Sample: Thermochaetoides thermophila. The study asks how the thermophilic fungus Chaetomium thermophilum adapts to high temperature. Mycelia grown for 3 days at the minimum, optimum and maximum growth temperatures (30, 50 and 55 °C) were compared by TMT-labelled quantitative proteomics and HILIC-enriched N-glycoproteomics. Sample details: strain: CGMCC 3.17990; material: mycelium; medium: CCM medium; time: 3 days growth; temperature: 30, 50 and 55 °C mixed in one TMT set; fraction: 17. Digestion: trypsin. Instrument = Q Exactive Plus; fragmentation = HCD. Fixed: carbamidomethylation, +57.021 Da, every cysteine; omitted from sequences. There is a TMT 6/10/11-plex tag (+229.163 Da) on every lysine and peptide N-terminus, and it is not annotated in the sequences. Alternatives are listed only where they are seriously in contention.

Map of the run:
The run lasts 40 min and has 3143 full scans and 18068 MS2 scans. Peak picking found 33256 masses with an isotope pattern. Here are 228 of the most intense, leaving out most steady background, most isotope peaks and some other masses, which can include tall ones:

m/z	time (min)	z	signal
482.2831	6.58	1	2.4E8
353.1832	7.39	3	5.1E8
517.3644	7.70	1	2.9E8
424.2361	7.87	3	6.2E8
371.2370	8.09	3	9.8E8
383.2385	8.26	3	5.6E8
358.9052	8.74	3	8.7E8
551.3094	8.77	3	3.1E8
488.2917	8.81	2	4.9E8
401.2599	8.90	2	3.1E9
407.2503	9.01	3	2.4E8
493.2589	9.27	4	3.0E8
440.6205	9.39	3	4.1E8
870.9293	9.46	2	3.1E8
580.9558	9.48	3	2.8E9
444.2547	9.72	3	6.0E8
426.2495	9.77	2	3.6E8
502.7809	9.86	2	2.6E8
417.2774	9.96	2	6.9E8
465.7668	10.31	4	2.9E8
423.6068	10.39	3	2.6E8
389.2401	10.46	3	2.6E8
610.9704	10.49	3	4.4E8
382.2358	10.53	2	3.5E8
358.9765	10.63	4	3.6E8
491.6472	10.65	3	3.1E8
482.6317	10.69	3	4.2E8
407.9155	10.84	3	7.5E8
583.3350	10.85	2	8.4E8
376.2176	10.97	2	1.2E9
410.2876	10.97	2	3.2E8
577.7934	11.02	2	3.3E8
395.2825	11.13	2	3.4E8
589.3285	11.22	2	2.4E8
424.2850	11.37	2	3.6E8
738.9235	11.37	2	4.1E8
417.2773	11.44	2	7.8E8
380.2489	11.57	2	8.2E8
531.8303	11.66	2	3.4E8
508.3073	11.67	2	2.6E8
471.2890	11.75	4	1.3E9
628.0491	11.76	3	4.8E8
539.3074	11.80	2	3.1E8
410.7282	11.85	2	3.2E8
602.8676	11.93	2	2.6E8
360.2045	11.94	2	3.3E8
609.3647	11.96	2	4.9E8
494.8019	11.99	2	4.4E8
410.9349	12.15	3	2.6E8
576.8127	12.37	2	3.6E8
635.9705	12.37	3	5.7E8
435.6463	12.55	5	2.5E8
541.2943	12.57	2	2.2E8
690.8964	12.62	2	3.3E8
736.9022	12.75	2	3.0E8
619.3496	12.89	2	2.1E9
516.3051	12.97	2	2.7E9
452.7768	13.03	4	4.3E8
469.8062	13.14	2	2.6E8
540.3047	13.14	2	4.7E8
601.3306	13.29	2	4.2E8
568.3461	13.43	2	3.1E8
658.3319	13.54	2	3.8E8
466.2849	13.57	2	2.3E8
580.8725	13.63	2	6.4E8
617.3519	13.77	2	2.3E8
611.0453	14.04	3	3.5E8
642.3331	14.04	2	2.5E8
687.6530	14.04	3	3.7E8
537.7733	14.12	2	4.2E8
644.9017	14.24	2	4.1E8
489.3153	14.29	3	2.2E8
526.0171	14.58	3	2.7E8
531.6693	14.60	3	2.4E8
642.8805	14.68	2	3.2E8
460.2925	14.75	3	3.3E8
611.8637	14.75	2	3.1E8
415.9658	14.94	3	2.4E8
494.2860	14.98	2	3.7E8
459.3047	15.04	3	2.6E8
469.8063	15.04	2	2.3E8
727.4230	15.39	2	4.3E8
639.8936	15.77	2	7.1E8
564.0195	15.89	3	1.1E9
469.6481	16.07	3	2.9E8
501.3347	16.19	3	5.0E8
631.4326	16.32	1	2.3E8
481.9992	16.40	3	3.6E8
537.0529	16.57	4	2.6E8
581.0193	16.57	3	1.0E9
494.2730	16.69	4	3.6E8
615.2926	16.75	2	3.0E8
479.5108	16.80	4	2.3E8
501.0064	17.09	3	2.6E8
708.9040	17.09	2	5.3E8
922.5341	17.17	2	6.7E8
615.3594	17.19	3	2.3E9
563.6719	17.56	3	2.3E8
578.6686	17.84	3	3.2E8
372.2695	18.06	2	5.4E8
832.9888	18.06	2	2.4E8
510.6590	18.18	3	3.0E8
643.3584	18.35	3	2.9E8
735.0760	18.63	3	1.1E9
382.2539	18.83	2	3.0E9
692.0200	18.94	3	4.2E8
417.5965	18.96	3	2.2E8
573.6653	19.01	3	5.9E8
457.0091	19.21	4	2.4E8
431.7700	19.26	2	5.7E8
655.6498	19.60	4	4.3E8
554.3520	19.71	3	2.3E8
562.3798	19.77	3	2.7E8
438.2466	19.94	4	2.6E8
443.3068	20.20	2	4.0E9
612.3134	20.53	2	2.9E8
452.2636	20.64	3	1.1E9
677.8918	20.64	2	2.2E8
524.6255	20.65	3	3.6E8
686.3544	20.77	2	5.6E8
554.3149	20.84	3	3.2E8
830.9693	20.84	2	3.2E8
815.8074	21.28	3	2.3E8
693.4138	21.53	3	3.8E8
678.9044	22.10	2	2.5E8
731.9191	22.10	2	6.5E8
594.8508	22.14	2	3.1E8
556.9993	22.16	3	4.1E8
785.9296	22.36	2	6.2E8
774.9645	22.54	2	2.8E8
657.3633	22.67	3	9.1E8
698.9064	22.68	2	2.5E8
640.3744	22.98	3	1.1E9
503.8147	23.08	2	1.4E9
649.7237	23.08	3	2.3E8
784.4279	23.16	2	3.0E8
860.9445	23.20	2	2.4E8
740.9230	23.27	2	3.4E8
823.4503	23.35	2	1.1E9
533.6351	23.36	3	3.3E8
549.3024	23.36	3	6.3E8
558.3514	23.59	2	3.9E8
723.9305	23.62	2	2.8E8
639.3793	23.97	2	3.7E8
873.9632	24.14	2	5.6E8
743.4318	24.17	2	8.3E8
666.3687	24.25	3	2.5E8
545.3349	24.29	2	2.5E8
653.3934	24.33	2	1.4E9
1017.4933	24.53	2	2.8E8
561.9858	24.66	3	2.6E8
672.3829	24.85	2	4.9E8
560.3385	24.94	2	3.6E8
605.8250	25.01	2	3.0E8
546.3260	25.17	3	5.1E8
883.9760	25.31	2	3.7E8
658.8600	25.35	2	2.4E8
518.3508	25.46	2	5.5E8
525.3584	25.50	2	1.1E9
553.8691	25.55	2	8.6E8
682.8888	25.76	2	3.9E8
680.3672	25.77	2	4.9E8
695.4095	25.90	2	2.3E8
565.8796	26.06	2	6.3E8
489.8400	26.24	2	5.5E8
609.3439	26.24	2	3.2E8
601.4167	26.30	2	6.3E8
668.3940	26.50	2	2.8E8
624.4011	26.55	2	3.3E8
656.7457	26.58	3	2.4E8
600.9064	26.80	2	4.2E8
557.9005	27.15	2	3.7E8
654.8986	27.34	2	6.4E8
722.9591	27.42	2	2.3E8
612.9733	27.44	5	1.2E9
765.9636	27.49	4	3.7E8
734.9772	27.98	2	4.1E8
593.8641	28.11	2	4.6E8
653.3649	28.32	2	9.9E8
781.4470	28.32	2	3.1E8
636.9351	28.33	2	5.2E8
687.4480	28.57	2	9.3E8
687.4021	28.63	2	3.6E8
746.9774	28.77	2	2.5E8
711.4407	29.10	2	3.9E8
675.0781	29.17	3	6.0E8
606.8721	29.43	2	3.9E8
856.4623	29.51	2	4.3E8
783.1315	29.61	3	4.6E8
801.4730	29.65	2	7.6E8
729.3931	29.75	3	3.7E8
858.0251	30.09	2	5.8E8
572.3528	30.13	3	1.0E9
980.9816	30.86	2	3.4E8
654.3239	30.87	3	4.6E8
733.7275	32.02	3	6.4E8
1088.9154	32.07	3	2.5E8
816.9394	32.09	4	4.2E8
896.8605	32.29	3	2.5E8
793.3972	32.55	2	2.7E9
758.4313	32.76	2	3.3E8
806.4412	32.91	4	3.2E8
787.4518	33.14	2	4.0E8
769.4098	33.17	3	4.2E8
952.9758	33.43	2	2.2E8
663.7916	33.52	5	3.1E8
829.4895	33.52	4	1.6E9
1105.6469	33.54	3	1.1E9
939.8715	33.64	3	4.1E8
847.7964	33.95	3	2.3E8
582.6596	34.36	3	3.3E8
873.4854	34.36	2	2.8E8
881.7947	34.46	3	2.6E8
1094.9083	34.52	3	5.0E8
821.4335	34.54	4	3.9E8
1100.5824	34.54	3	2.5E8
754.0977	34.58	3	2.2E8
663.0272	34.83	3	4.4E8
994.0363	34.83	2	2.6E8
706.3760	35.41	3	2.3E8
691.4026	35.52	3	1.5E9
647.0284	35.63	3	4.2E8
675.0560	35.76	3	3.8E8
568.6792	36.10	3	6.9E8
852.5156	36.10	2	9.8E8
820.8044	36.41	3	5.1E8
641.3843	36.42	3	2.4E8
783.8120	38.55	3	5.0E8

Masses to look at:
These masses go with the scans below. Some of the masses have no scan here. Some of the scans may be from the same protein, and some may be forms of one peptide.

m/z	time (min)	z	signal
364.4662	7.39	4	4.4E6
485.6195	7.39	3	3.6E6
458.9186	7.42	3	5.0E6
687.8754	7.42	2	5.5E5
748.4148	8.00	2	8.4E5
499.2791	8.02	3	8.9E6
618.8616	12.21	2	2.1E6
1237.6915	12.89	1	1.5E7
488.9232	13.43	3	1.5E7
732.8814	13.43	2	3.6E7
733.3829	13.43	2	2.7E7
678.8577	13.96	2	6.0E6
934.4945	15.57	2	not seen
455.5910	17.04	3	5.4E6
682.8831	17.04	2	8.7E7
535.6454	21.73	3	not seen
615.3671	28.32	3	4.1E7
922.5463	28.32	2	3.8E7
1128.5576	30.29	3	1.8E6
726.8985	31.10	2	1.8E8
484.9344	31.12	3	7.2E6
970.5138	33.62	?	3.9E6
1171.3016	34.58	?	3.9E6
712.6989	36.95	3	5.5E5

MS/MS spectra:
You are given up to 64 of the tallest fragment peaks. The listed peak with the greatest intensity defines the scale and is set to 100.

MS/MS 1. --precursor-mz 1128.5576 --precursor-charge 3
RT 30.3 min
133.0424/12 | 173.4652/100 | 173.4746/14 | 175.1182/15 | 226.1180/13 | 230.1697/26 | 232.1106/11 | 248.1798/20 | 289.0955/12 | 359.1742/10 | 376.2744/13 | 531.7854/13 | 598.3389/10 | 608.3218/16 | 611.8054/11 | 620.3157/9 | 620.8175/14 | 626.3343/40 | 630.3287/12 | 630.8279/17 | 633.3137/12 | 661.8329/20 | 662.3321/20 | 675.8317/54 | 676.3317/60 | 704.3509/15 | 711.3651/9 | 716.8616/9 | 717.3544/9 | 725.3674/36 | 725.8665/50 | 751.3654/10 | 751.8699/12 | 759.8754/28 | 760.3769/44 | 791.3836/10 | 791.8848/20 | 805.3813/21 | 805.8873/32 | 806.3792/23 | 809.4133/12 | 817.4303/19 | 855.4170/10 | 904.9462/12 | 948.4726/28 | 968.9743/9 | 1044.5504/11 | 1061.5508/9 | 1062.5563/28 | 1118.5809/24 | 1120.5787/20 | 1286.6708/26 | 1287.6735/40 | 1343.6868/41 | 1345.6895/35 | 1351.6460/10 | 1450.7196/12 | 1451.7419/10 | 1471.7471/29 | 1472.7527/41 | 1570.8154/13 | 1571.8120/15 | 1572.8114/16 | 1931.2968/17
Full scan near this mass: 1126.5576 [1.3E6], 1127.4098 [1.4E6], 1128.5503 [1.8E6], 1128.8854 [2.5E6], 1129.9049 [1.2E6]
Proposed peptide: not identified

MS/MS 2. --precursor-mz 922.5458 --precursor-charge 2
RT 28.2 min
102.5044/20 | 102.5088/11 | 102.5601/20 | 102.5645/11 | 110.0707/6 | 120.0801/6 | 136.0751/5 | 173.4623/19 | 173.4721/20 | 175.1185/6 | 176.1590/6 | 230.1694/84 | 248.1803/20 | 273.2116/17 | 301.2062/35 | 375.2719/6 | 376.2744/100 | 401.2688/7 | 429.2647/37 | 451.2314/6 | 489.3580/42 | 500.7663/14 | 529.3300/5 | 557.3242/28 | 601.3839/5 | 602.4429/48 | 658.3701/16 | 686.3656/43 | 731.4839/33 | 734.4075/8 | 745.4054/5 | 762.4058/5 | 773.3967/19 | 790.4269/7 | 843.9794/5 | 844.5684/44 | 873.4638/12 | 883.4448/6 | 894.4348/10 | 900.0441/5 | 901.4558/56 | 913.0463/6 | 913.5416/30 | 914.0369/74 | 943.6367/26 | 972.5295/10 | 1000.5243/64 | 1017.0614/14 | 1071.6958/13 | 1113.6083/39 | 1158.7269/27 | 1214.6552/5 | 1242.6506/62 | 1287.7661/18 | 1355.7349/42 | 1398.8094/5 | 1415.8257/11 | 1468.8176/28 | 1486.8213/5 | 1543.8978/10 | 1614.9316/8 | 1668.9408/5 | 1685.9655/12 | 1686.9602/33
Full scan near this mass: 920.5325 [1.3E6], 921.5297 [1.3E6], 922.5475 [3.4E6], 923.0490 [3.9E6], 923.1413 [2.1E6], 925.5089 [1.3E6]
Proposed peptide: AQQESQVLELIK [0.99]
Protein: Formyltetrahydrofolate deformylase-like protein (CTHT_0010500, G0S0M1, Chaetomium thermophilum)
Peak identities:
ion	m/z
y1	376.2744
y2	489.3580
y3	602.4429
y4	731.4839
y5	844.5684
y6	943.6367
y7	1071.6958
y8	1158.7269
y9	1287.7661
y10	1415.8257
y11	1543.8978
b1	301.2062
b2	429.2647
b3	557.3242
b4	686.3656
b5	773.3967
b6	901.4558
b7	1000.5243
b8	1113.6083
b9	1242.6506
b10	1355.7349
b11	1468.8176
y10-NH3	1398.8094
b6-H2O	883.4448
a1	273.2116
a2	401.2688
a3	529.3300
a4	658.3701
a5	745.4054
a6	873.4638
a7	972.5295
a9	1214.6552
parent-H2O^2	913.5416
parent-NH3^2	914.0369
intact tag	230.1694

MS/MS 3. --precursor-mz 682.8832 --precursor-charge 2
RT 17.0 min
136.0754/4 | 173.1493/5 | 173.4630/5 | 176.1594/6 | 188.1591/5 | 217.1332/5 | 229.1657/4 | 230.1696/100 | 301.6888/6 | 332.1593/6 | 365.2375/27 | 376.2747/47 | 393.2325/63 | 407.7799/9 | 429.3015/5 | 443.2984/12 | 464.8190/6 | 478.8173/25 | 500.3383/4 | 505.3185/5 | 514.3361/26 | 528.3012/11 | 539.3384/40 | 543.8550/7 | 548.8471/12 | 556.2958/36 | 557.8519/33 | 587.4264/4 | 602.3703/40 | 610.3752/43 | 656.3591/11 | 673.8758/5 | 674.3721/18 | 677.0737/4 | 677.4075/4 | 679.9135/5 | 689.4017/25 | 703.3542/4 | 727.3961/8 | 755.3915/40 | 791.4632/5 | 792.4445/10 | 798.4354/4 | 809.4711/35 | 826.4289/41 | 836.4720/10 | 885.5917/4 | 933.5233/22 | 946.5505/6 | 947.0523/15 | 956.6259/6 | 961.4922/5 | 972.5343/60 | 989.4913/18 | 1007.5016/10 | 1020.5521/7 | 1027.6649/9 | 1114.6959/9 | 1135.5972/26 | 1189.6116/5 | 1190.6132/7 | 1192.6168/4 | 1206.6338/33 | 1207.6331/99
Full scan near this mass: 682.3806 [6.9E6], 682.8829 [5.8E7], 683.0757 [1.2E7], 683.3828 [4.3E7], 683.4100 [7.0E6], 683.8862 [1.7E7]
Proposed peptide: YYQAAYK [0.98]
Protein: Cytochrome c oxidase subunit 7 (CTHT_0067820, G0SGW6, Chaetomium thermophilum)
Peak identities:
ion	m/z
y1	376.2747
y2	539.3384
y3	610.3752
y5	809.4711
y6	972.5343
b1	393.2325
b2	556.2958
b4	755.3915
b5	826.4289
b6	989.4913
y5-NH3	792.4445
a1	365.2375
a2	528.3012
a3	656.3591
a4	727.3961
a5	798.4354
a6	961.4922
parent-H2O^2	673.8758
parent-NH3^2	674.3721
imm. Y	136.0754
intact tag	230.1696
Apparently also in the isolation window: KVQAAASPFSPEK (3+, m/z 683.07): y2 505.3185, y3 602.3703, y4 689.4017, y5 836.4720, b4 885.5917, y6 933.5233, b5 956.6259, y7 1020.5521, b6 1027.6649, b7 1114.6959

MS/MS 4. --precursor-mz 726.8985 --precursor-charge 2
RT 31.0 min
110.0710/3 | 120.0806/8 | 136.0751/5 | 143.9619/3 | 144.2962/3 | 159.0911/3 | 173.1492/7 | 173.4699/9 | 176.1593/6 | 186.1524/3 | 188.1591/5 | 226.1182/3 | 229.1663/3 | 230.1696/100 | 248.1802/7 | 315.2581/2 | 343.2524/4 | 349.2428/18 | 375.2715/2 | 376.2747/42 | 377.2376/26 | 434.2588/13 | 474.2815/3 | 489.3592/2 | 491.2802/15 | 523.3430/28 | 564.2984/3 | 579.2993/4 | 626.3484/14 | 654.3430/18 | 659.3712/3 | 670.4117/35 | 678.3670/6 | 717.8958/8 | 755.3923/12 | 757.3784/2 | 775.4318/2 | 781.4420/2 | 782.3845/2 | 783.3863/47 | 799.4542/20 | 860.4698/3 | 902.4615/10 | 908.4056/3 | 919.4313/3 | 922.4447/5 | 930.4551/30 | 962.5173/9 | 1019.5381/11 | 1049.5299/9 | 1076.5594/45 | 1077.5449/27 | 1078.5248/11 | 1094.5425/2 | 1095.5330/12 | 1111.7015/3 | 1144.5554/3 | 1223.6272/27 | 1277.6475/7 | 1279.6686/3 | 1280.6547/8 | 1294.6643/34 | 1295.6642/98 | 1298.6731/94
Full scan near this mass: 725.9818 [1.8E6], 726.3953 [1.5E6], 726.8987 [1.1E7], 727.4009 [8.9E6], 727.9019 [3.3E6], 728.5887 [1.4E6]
Proposed peptide: FGGYEFFK [0.99]
Protein: Putative mitochondrial phosphate carrier protein (CTHT_0005820, G0RY88, Chaetomium thermophilum)
Peak identities:
ion	m/z
y1	376.2747
y2	523.3430
y3	670.4117
y4	799.4542
y5	962.5173
y6	1019.5381
y7	1076.5594
b1	377.2376
b2	434.2588
b3	491.2802
b4	654.3430
b5	783.3863
b6	930.4551
y4-H2O	781.4420
a1	349.2428
a4	626.3484
a5	755.3923
a6	902.4615
parent-H2O^2	717.8958
imm. F	120.0806
imm. Y	136.0751
intact tag	230.1696

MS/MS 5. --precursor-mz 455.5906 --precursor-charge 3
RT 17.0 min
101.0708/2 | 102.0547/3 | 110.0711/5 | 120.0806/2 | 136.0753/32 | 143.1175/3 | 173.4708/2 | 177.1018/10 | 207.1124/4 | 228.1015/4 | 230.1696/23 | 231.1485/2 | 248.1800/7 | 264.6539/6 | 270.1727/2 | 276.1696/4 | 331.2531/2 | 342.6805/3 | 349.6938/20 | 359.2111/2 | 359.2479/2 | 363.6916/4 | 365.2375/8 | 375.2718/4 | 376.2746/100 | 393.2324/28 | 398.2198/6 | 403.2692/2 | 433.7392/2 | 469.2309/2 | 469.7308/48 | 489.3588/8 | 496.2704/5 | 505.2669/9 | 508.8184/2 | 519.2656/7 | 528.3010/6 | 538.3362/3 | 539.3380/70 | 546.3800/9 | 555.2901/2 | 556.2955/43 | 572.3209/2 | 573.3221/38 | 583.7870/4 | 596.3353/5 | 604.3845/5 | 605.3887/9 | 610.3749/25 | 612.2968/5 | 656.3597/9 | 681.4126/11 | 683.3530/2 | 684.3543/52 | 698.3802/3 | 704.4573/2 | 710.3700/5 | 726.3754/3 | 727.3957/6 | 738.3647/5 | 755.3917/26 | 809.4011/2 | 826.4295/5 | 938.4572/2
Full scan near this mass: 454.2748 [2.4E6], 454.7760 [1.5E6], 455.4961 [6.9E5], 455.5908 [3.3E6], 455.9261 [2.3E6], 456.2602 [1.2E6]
Same neutral mass as scan 3, in a different charge state and at about the same time. The peaks in common include scan 3's b1, b2, b4, b5, y1, y2 and y3.
Proposed peptide: YYQAAYK [0.99]
Protein: Cytochrome c oxidase subunit 7 (CTHT_0067820, G0SGW6, Chaetomium thermophilum)
Peak identities:
ion	m/z
y1	376.2746
y2	539.3380
y2^2	270.1727
y3	610.3749
y4	681.4126
b1	393.2324
b2	556.2955
b3	684.3543
b4	755.3917
b5	826.4295
y1-NH3	359.2479
b4-NH3	738.3647
b5-NH3	809.4011
a1	365.2375
a2	528.3010
a3	656.3597
a4	727.3957
imm. Q	101.0708
imm. Y	136.0753
intact tag	230.1696

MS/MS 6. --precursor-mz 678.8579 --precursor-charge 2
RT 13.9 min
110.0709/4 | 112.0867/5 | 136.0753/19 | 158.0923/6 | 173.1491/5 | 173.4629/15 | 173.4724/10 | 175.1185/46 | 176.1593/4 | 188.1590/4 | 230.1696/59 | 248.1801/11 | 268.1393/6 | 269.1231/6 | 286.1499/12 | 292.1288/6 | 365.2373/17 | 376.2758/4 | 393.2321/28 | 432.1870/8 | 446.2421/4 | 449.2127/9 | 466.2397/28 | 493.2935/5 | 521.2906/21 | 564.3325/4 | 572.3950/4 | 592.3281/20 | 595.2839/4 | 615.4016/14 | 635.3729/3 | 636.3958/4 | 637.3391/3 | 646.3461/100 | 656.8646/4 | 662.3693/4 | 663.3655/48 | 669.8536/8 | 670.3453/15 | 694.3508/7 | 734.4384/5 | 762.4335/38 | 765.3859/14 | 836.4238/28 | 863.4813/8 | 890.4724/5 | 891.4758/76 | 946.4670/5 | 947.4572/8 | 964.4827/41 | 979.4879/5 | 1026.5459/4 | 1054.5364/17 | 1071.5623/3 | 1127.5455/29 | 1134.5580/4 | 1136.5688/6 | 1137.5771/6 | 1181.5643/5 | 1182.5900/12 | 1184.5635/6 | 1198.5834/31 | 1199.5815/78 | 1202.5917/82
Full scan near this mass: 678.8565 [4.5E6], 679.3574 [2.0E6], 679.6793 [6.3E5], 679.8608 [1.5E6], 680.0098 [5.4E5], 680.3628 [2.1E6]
Proposed peptide: YQAAVEYQR [0.99]
Protein: Guanine nucleotide-exchange factor SEC12 (CTHT_0024240, G0S5B7, Chaetomium thermophilum)
Peak identities:
ion	m/z
y1	175.1185
y3	466.2397
y4	595.2839
y5	694.3508
y6	765.3859
y7	836.4238
y8	964.4827
b1	393.2321
b2	521.2906
b3	592.3281
b4	663.3655
b5	762.4335
b6	891.4758
b7	1054.5364
b8	1182.5900
y1-NH3	158.0923
y2-NH3	286.1499
y3-NH3	449.2127
y8-H2O	946.4670
y8-NH3	947.4572
a1	365.2373
a2	493.2935
a3	564.3325
a4	635.3729
a5	734.4384
a6	863.4813
a7	1026.5459
parent-H2O^2	669.8536
parent-NH3^2	670.3453
internal YQ	292.1288
imm. R-NH3	112.0867
imm. Y	136.0753
intact tag	230.1696

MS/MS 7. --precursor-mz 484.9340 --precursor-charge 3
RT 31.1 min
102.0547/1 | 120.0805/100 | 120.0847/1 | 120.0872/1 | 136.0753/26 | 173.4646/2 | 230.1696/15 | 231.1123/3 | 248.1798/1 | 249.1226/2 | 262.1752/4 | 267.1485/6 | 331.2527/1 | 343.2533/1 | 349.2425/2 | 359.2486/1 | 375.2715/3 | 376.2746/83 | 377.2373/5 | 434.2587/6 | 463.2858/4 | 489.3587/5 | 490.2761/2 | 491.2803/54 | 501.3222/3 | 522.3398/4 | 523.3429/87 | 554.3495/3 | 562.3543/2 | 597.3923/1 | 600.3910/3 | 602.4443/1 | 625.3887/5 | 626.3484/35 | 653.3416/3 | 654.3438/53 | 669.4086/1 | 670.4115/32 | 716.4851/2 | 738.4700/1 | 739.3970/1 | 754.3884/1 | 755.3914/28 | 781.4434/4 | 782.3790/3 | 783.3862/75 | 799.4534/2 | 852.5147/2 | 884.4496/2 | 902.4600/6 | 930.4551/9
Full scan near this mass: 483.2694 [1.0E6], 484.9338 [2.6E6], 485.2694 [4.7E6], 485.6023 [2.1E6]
The same neutral mass as scan 4, in a different charge state and at about the same time. Recurring here: that scan's b3, b4, b5, b6, y1, y2, y3 and y4.
Proposed peptide: FGGYEFFK [0.99]
Protein: Putative mitochondrial phosphate carrier protein (CTHT_0005820, G0RY88, Chaetomium thermophilum)
Peak identities:
ion	m/z
y1	376.2746
y2	523.3429
y2^2	262.1752
y3	670.4115
y4	799.4534
b1	377.2373
b2	434.2587
b3	491.2803
b4	654.3438
b5	783.3862
b6	930.4551
y1-NH3	359.2486
y4-H2O	781.4434
a1	349.2425
a3	463.2858
a4	626.3484
a5	755.3914
a6	902.4600
imm. E	102.0547
imm. F	120.0805
imm. Y	136.0753
intact tag	230.1696

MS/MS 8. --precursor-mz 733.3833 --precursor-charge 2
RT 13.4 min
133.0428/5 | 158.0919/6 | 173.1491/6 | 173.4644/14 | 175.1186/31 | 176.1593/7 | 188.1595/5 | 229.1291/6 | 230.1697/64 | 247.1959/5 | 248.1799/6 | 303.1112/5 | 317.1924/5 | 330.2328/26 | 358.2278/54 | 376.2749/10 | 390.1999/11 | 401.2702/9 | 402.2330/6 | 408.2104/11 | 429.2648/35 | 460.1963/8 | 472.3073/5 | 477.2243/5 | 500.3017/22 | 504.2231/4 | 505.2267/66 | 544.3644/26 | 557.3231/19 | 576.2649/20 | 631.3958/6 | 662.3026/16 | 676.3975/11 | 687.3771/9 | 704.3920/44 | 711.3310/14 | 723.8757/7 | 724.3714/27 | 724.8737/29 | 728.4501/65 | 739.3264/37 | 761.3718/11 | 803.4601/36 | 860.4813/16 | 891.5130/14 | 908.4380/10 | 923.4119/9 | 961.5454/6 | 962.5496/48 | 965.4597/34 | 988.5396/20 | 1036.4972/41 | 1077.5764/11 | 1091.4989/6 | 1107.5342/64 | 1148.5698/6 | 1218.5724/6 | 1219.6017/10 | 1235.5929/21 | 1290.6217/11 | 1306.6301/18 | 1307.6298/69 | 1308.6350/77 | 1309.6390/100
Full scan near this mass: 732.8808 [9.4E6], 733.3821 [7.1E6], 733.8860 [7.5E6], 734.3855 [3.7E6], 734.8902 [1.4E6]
Proposed peptide: QAAGFVGQCAAR selected as M+1 [0.99]
Protein: RuvB-like helicase (CTHT_0006820, G0RYI5, Chaetomium thermophilum)
Peak identities:
ion	m/z
y1	175.1186
y3	317.1924
y4	477.2243
y6	662.3026
y7	761.3718
y8	908.4380
y9	965.4597
y10	1036.4972
y11	1107.5342
b1	358.2278
b2	429.2648
b3	500.3017
b4	557.3231
b5	704.3920
b6	803.4601
b7	860.4813
b8	988.5396
b9	1148.5698
b10	1219.6017
y1-NH3	158.0919
y2-NH3	229.1291
y4-NH3	460.1963
a1	330.2328
a2	401.2702
a3	472.3073
a5	676.3975
parent-H2O^2	723.8757
parent-NH3^2	724.3714
internal CAA	303.1112
imm. C(cam)	133.0428
intact tag	230.1697
parent-NH3^2+i	724.8737

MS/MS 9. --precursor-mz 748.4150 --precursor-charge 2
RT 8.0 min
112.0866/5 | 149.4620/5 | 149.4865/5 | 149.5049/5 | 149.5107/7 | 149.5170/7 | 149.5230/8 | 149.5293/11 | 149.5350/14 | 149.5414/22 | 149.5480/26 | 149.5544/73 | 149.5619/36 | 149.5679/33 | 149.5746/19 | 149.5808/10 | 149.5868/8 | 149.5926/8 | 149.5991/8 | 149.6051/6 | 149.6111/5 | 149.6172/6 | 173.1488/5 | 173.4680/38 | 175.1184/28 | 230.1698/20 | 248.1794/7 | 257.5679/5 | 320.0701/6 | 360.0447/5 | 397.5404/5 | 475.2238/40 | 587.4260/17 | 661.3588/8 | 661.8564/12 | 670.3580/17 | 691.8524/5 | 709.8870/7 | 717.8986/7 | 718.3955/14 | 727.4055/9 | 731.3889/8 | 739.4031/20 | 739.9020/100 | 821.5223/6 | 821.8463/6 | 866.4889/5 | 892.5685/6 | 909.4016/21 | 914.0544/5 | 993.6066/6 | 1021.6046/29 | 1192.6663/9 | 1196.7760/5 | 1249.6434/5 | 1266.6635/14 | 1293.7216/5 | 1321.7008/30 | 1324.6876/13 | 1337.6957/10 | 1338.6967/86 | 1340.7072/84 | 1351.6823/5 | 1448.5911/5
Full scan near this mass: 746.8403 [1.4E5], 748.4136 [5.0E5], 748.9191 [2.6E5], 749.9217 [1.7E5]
Proposed peptide: KAYAEGNER [0.95]
Protein: Vacuolar protein sorting-associated protein 35 (CTHT_0035730, G0S709, Chaetomium thermophilum)
Peak identities:
ion	m/z
y1	175.1184
y4	475.2238
y8	909.4016
b1	587.4260
b3	821.5223
b4	892.5685
b5	1021.6046
b7	1192.6663
b8	1321.7008
b8^2	661.3588
a5	993.6066
a8	1293.7216
parent-H2O^2	739.4031
parent-NH3^2	739.9020
imm. R-NH3	112.0866
intact tag	230.1698
b8^2+i	661.8564

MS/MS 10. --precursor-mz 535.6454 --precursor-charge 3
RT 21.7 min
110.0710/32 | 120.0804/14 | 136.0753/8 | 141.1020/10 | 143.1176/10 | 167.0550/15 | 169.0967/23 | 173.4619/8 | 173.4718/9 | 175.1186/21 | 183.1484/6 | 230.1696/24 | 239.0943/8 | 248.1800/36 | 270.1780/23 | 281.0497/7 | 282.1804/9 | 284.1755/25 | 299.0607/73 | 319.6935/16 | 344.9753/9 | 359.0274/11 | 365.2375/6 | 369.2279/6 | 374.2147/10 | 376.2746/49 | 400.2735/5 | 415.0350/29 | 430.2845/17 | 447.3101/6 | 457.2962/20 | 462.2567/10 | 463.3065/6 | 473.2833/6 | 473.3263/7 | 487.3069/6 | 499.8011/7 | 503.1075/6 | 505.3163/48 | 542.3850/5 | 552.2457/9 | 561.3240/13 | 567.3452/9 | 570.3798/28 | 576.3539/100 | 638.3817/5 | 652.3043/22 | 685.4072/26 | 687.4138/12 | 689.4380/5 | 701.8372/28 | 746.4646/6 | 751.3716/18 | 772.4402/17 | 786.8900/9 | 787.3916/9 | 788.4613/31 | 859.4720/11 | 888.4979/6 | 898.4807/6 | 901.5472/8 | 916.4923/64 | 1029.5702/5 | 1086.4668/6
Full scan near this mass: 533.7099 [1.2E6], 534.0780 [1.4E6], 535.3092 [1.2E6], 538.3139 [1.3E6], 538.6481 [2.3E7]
Proposed peptide: GLGLN[Deamidated]SSGIAEK [0.99]
Protein: RuvB-like helicase (CTHT_0006820, G0RYI5, Chaetomium thermophilum)
Peak identities:
ion	m/z
y1	376.2746
y2	505.3163
y3	576.3539
y4	689.4380
y5	746.4646
b2	400.2735
b3	457.2962
b4	570.3798
b5	685.4072
b6	772.4402
b7	859.4720
b8	916.4923
b9	1029.5702
y2-H2O	487.3069
b8-H2O	898.4807
a4	542.3850
a8	888.4979
intact tag	230.1696

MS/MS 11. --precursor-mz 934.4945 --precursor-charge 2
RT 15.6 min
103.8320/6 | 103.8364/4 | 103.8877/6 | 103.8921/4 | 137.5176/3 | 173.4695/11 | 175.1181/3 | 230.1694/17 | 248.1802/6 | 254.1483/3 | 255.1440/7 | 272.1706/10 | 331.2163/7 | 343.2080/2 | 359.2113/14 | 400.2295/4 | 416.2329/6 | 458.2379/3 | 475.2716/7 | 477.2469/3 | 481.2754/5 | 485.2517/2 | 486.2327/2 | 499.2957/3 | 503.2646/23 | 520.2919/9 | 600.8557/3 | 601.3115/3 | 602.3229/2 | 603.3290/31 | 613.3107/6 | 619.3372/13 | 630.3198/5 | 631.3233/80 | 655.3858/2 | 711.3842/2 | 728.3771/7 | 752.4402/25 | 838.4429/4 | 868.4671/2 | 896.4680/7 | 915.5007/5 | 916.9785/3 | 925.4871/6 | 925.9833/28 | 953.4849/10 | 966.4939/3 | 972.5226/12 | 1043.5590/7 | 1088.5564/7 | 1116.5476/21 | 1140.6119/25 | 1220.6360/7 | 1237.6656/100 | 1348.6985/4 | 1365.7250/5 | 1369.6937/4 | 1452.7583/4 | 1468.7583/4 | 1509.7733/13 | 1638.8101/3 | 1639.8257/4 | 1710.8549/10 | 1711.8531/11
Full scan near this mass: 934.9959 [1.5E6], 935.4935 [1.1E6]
Proposed peptide: EGSQPPAGYPGVVQPR [0.99]
Protein: Vacuolar protein sorting-associated protein 35 (CTHT_0035730, G0S709, Chaetomium thermophilum)
Peak identities:
ion	m/z
y1	175.1181
y2	272.1706
y3	400.2295
y4	499.2957
y6	655.3858
y7	752.4402
y8	915.5007
y9	972.5226
y10	1043.5590
y11	1140.6119
y12	1237.6656
y12^2	619.3372
y13	1365.7250
y14	1452.7583
y15	1509.7733
b1	359.2113
b2	416.2329
b3	503.2646
b4	631.3233
b5	728.3771
b7	896.4680
b8	953.4849
b9	1116.5476
b12	1369.6937
b13	1468.7583
y2-NH3	255.1440
y12-NH3	1220.6360
y13-NH3	1348.6985
b3-H2O	485.2517
b4-H2O	613.3107
a1	331.2163
a3	475.2716
a4	603.3290
a7	868.4671
a9	1088.5564
parent-H2O^2	925.4871
parent-NH3^2	925.9833
internal PGV	254.1483
internal PGVVQ	481.2754
internal PPAGY	486.2327
intact tag	230.1694

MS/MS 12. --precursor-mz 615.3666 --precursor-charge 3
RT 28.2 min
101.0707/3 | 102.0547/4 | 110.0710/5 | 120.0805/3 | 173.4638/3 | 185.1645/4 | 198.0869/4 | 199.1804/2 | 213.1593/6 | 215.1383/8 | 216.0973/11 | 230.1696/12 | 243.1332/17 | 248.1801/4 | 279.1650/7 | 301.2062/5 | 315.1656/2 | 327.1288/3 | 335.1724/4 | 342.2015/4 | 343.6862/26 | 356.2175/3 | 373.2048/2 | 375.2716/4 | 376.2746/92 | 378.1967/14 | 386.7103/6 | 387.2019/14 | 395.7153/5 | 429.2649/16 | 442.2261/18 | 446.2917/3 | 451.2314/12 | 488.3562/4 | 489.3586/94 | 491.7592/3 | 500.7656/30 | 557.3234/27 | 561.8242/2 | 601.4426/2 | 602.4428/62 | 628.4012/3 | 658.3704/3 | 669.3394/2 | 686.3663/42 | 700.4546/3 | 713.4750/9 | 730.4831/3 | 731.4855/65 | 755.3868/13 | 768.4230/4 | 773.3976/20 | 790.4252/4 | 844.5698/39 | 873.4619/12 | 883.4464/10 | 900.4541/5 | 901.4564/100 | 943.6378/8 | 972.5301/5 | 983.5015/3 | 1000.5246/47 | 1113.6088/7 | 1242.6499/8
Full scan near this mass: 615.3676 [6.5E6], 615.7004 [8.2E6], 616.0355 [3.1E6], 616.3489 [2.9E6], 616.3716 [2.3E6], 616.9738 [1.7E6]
The same neutral mass as scan 2, in a different charge state and at about the same time. Recurring here: that scan's b8, b9, y1, y2, y3, y4, y5 and y6.
Proposed peptide: AQQESQVLELIK [0.99]
Protein: Formyltetrahydrofolate deformylase-like protein (CTHT_0010500, G0S0M1, Chaetomium thermophilum)
Peak identities:
ion	m/z
y1	376.2746
y2	489.3586
y3	602.4428
y4	731.4855
y5	844.5698
y6	943.6378
b1	301.2062
b2	429.2649
b3	557.3234
b4	686.3663
b5	773.3976
b6	901.4564
b7	1000.5246
b8	1113.6088
b9	1242.6499
y4-H2O	713.4750
b4-NH3	669.3394
b5-H2O	755.3868
b6-H2O	883.4464
b7-NH3	983.5015
a4	658.3704
a6	873.4619
a7	972.5301
internal VL-CO	185.1645
internal SQ-H2O	198.0869
internal VL	213.1593
internal LE-CO	215.1383
internal SQ	216.0973
internal LE	243.1332
internal SQV	315.1656
internal VLE	342.2015
internal LEL	356.2175
imm. Q	101.0707
imm. E	102.0547
intact tag	230.1696

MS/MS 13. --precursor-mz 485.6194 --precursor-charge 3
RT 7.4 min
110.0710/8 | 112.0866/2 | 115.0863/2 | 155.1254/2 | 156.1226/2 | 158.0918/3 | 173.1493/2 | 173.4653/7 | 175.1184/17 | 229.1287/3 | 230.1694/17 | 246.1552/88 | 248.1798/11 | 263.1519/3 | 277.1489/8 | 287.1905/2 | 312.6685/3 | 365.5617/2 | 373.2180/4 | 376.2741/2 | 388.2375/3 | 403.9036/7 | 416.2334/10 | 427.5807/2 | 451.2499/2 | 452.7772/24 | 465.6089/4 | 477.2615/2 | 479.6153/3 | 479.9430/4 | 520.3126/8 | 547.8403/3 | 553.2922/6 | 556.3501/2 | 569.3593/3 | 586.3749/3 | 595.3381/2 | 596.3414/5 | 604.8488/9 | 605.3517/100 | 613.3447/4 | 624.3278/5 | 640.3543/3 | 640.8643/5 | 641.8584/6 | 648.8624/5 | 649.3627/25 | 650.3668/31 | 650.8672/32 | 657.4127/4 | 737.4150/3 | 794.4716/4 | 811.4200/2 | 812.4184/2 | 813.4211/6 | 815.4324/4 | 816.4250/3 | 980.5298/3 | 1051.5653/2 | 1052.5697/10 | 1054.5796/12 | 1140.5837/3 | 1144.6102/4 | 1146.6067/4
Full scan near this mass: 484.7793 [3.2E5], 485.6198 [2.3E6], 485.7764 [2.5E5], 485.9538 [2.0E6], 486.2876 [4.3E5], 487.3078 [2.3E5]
Proposed peptide: GEHALKDAR [0.99]
Protein: Keratin, type II cytoskeletal 2 epidermal (KRT2, P35908, Homo sapiens) (or a close relative), a common contaminant
Peak identities:
ion	m/z
y1	175.1184
y2	246.1552
y7^2	520.3126
b1	287.1905
b2	416.2334
b3	553.2922
b3^2	277.1489
b4	624.3278
b4^2	312.6685
b5	737.4150
b6^2	547.8403
b7^2	605.3517
b8^2	640.8643
y1-NH3	158.0918
y2-NH3	229.1287
b7-H2O^2	596.3414
a2	388.2375
parent-H2O^3	479.6153
parent-NH3^3	479.9430
internal LKD	586.3749
internal ALKD	657.4127
imm. H	110.0710
imm. R-NH3	112.0866
intact tag	230.1694

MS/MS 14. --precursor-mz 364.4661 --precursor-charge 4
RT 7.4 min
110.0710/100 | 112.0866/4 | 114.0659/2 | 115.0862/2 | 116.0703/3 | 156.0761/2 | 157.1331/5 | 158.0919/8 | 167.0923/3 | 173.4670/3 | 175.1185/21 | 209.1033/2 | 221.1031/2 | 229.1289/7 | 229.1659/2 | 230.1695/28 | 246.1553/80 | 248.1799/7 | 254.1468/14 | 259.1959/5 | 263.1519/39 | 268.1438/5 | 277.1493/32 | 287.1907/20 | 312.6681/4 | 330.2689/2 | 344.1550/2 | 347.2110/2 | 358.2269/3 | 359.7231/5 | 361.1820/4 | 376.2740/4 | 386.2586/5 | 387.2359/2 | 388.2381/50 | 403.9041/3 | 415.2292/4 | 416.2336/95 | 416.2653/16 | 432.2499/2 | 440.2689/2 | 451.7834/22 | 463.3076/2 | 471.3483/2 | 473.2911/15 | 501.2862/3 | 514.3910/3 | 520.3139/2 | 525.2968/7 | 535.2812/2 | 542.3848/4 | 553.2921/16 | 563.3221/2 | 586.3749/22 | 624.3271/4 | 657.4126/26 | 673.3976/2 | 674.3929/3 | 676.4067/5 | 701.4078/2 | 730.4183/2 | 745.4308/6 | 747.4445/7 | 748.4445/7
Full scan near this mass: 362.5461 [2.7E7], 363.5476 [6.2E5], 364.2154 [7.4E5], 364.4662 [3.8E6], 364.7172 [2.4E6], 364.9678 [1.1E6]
Same neutral mass as scan 13, at another charge and at about the same time. The peaks in common include that scan's b2, b3, b3^2, b4, b4^2, y1, y2 and y7^2.
Proposed peptide: GEHALKDAR [0.99]
Protein: Keratin, type II cytoskeletal 2 epidermal (KRT2, P35908, Homo sapiens) (or a close relative), a common contaminant
Peak identities:
ion	m/z
y1	175.1185
y2	246.1553
y3	361.1820
y4^2	359.7231
y5^2	416.2653
y6^2	451.7834
y7^2	520.3139
y7^3	347.2110
b1	287.1907
b2	416.2336
b3	553.2921
b3^2	277.1493
b4	624.3271
b4^2	312.6681
b7^3	403.9041
y1-NH3	158.0919
y2-NH3	229.1289
y3-NH3	344.1550
y4-NH3	701.4078
b3-H2O	535.2812
b3-H2O^2	268.1438
a1	259.1959
a2	388.2381
a3	525.2968
internal HA	209.1033
internal LK	471.3483
internal KD	473.2911
internal ALK	542.3848
internal LKD	586.3749
internal ALKD	657.4126
imm. H	110.0710
imm. R-NH3	112.0866
intact tag	230.1695

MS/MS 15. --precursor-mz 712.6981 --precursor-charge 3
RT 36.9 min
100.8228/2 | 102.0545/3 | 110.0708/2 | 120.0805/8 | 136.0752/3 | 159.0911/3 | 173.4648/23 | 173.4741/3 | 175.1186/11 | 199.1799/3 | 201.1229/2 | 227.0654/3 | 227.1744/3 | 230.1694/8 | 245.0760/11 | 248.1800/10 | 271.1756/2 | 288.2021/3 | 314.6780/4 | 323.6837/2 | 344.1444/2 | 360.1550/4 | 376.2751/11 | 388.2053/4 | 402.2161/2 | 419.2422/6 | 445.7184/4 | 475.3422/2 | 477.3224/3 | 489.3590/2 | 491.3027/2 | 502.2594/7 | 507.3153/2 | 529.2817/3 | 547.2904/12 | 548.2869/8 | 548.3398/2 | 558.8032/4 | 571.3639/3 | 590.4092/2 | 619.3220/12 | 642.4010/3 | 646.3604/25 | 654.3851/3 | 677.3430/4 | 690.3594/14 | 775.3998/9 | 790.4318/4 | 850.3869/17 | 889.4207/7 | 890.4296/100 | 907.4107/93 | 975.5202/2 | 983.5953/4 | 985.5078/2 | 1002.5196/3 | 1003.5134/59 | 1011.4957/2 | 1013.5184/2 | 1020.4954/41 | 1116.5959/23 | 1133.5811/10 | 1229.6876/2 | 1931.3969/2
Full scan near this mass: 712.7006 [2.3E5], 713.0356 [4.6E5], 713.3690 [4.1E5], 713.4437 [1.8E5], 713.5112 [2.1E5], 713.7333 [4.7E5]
Proposed peptide: DTTVEDLLLGCAAEMLR [0.99]
Protein: Ras-associating domain-containing protein (CTHT_0028590, G0S7R9, Chaetomium thermophilum)
Peak identities:
ion	m/z
y1	175.1186
y2	288.2021
y3	419.2422
y4	548.2869
y5	619.3220
y6	690.3594
y7	850.3869
y8	907.4107
y9	1020.4954
y10	1133.5811
b3	547.2904
b4	646.3604
b5	775.3998
b6	890.4296
b7	1003.5134
b8	1116.5959
b9	1229.6876
y2-NH3	271.1756
y3-NH3	402.2161
b3-H2O	529.2817
b7-H2O	985.5078
a7	975.5202
internal LL-CO	199.1799
internal TV	201.1229
internal ED-H2O	227.0654
internal LL	227.1744
internal ED	245.0760
internal VED	344.1444
imm. E	102.0545
intact tag	230.1694

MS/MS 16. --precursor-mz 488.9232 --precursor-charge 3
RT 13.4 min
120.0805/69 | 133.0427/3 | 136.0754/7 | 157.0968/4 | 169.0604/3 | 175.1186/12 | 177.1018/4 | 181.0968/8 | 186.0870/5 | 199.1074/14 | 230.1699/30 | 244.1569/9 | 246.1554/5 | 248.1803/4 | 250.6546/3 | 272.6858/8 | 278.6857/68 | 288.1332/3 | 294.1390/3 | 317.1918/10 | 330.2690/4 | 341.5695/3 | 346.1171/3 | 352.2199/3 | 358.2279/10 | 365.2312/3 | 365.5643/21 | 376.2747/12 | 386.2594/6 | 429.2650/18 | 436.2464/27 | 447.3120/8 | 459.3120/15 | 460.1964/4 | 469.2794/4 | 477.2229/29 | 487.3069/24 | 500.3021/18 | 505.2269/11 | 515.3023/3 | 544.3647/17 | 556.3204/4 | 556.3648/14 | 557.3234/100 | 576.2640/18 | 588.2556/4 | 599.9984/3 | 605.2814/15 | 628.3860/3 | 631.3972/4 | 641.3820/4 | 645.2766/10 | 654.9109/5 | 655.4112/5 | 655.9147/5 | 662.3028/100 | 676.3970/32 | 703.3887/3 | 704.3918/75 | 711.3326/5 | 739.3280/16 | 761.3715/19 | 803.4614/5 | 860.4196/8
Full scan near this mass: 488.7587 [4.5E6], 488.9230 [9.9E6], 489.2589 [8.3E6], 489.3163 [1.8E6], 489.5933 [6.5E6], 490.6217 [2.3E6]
Proposed peptide: QAAGFVGQCAAR [0.99]
Protein: RuvB-like helicase (CTHT_0006820, G0RYI5, Chaetomium thermophilum)
Peak identities:
ion	m/z
y1	175.1186
y2	246.1554
y3	317.1918
y4	477.2229
y5	605.2814
y6	662.3028
y7	761.3715
b1	358.2279
b2	429.2650
b3	500.3021
b4	557.3234
b5	704.3918
b6	803.4614
y4-NH3	460.1964
y5-NH3	588.2556
y6-NH3	645.2766
a5	676.3970
internal VG	157.0968
internal GQ	186.0870
internal GQC	346.1171
imm. F	120.0805
imm. C(cam)	133.0427
intact tag	230.1699

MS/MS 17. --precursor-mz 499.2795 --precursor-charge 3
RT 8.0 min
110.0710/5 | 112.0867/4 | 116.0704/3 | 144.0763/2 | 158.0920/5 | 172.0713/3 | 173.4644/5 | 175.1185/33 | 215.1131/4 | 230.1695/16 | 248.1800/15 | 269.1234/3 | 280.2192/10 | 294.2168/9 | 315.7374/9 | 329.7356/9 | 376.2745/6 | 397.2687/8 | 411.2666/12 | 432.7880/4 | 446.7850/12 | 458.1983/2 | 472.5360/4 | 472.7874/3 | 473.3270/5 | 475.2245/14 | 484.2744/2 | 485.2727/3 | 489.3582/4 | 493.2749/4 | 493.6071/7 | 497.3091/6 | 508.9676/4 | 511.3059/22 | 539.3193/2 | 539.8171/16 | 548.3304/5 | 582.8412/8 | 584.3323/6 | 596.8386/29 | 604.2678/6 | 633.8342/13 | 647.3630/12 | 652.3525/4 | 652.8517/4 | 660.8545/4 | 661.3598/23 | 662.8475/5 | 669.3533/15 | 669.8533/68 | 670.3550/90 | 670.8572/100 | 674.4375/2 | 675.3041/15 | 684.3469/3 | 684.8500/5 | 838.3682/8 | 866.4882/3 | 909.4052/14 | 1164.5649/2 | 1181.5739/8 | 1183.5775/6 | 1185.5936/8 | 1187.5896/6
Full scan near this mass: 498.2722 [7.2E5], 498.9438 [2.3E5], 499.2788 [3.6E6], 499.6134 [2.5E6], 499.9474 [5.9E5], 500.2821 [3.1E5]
The same neutral mass as scan 9, at another charge and at about the same time. The peaks in common include scan 9's b8^2, y1, y4 and y8.
Proposed peptide: KAYAEGNER [0.99]
Protein: Vacuolar protein sorting-associated protein 35 (CTHT_0035730, G0S709, Chaetomium thermophilum)
Peak identities:
ion	m/z
y1	175.1185
y4	475.2245
y5	604.2678
y6	675.3041
y7	838.3682
y8	909.4052
b1^2	294.2168
b2^2	329.7356
b3^2	411.2666
b4^2	446.7850
b5^2	511.3059
b6^2	539.8171
b7^2	596.8386
b8^2	661.3598
y1-NH3	158.0920
y4-NH3	458.1983
b8-H2O^2	652.3525
b8-NH3^2	652.8517
parent-H2O^3	493.2749
parent-NH3^3	493.6071
imm. R-NH3	112.0867
intact tag	230.1695

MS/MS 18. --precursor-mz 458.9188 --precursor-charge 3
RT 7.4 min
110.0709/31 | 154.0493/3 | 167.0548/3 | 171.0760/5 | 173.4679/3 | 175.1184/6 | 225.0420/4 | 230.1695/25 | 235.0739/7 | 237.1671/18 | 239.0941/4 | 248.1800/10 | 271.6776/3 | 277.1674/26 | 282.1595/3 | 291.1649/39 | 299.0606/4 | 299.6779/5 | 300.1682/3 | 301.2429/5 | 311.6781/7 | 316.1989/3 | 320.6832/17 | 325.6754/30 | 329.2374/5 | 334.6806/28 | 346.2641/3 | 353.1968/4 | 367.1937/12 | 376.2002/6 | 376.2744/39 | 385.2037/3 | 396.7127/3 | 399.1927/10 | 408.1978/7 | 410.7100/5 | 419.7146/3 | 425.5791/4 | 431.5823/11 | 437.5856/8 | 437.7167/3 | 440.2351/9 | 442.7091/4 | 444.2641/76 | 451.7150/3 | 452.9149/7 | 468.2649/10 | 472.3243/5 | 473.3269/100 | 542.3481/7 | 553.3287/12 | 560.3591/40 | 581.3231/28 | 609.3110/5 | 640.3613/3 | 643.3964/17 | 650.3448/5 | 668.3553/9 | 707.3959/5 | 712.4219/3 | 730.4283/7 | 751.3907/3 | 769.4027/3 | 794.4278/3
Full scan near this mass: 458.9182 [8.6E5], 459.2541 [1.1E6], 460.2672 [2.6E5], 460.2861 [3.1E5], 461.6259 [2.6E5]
Proposed peptide: VDHSM[Oxidation]SPK [0.99]
Protein: Formyltetrahydrofolate deformylase-like protein (CTHT_0010500, G0S0M1, Chaetomium thermophilum)
Peak identities:
ion	m/z
y1	376.2744
y2	473.3269
y2^2	237.1671
y3	560.3591
y4	707.3959
y5	794.4278
b1	329.2374
b2	444.2641
b3	581.3231
b3^2	291.1649
b4	668.3553
b4^2	334.6806
b5^2	408.1978
b6^2	451.7150
y3-H2O	542.3481
y3-H2O^2	271.6776
y4-CH4SO	643.3964
y5-CH4SO	730.4283
b3-H2O^2	282.1595
b4-H2O	650.3448
b4-H2O^2	325.6754
b5-CH4SO	751.3907
b5-H2O^2	399.1927
b6-H2O^2	442.7091
a1	301.2429
a3	553.3287
a4	640.3613
parent-CH4SO^3	437.5856
parent-H2O^3	452.9149
internal SM[Oxidation]	235.0739
imm. H	110.0709
intact tag	230.1695

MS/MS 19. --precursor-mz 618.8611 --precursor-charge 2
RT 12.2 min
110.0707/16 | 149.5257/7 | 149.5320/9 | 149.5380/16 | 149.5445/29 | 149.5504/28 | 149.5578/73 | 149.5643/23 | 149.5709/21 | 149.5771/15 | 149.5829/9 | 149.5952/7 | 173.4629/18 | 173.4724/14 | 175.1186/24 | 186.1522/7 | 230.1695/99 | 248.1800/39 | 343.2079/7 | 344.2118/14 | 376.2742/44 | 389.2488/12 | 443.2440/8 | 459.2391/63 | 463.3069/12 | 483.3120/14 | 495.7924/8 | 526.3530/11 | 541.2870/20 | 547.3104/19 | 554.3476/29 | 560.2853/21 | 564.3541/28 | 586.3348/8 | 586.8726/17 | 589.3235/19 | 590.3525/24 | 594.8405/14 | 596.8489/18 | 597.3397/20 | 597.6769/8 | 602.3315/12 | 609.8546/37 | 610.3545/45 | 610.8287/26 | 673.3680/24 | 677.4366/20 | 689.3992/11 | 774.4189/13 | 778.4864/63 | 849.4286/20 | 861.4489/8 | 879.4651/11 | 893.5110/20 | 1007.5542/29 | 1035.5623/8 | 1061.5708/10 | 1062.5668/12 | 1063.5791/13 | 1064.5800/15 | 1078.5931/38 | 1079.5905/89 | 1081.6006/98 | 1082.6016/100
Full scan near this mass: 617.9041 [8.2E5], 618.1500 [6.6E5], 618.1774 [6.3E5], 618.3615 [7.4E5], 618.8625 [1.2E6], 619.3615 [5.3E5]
Proposed peptide: NDTLTSK [0.90]
Peak identities:
ion	m/z
y1	376.2742
y2	463.3069
y3	564.3541
y4	677.4366
y5	778.4864
y6	893.5110
b1	344.2118
b2	459.2391
b3	560.2853
b4	673.3680
b5	774.4189
b6	861.4489
parent-H2O^2	609.8546
parent-NH3^2	610.3545
intact tag	230.1695

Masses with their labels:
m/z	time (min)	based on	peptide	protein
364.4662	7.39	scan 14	GEHALKDAR	KRT2 of Homo sapiens (or a close relative), a contaminant
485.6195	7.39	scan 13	GEHALKDAR	KRT2 of Homo sapiens (or a close relative), a contaminant
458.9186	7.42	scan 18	VDHSM[Oxidation]SPK	Formyltetrahydrofolate deformylase-like protein (G0S0M1)
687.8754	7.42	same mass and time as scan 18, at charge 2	VDHSM[Oxidation]SPK	Formyltetrahydrofolate deformylase-like protein (G0S0M1)
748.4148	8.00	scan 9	KAYAEGNER	Vacuolar protein sorting-associated protein 35 (G0S709)
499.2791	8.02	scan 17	KAYAEGNER	Vacuolar protein sorting-associated protein 35 (G0S709)
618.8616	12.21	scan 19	NDTLTSK	-
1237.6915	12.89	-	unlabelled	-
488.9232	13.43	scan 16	QAAGFVGQCAAR	RuvB-like helicase (G0RYI5)
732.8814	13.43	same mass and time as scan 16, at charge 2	QAAGFVGQCAAR	RuvB-like helicase (G0RYI5)
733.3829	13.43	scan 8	QAAGFVGQCAAR selected as M+1	RuvB-like helicase (G0RYI5)
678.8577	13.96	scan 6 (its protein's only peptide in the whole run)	YQAAVEYQR	Guanine nucleotide-exchange factor SEC12 (G0S5B7) (rests on one peptide)
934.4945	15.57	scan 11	EGSQPPAGYPGVVQPR	Vacuolar protein sorting-associated protein 35 (G0S709)
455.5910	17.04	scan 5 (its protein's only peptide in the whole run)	YYQAAYK	Cytochrome c oxidase subunit 7 (G0SGW6) (rests on one peptide)
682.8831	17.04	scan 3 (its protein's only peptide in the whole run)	YYQAAYK	Cytochrome c oxidase subunit 7 (G0SGW6) (rests on one peptide)
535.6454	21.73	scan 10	GLGLN[Deamidated]SSGIAEK	RuvB-like helicase (G0RYI5)
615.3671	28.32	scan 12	AQQESQVLELIK	Formyltetrahydrofolate deformylase-like protein (G0S0M1)
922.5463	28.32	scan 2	AQQESQVLELIK	Formyltetrahydrofolate deformylase-like protein (G0S0M1)
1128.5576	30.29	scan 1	unlabelled	-
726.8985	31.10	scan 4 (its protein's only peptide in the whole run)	FGGYEFFK	Putative mitochondrial phosphate carrier protein (G0RY88) (rests on one peptide)
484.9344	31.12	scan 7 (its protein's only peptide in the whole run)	FGGYEFFK	Putative mitochondrial phosphate carrier protein (G0RY88) (rests on one peptide)
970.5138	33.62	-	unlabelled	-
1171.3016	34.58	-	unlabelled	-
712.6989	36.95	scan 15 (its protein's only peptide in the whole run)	DTTVEDLLLGCAAEMLR	Ras-associating domain-containing protein (G0S7R9) (rests on one peptide)

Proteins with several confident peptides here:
- Scans 2, 12 and 18: 2 peptides of Formyltetrahydrofolate deformylase-like protein (CTHT_0010500, G0S0M1, Chaetomium thermophilum). These scans cover residues 150-161 and 241-248 of its 285 residues.
- Scans 8, 10 and 16: 2 peptides of RuvB-like helicase (CTHT_0006820, G0RYI5, Chaetomium thermophilum). These scans cover residues 24-47 of its 462 residues.
- Scans 9, 11 and 17: 2 peptides of Vacuolar protein sorting-associated protein 35 (CTHT_0035730, G0S709, Chaetomium thermophilum). These scans cover residues 534-549 and 589-597 of its 869 residues.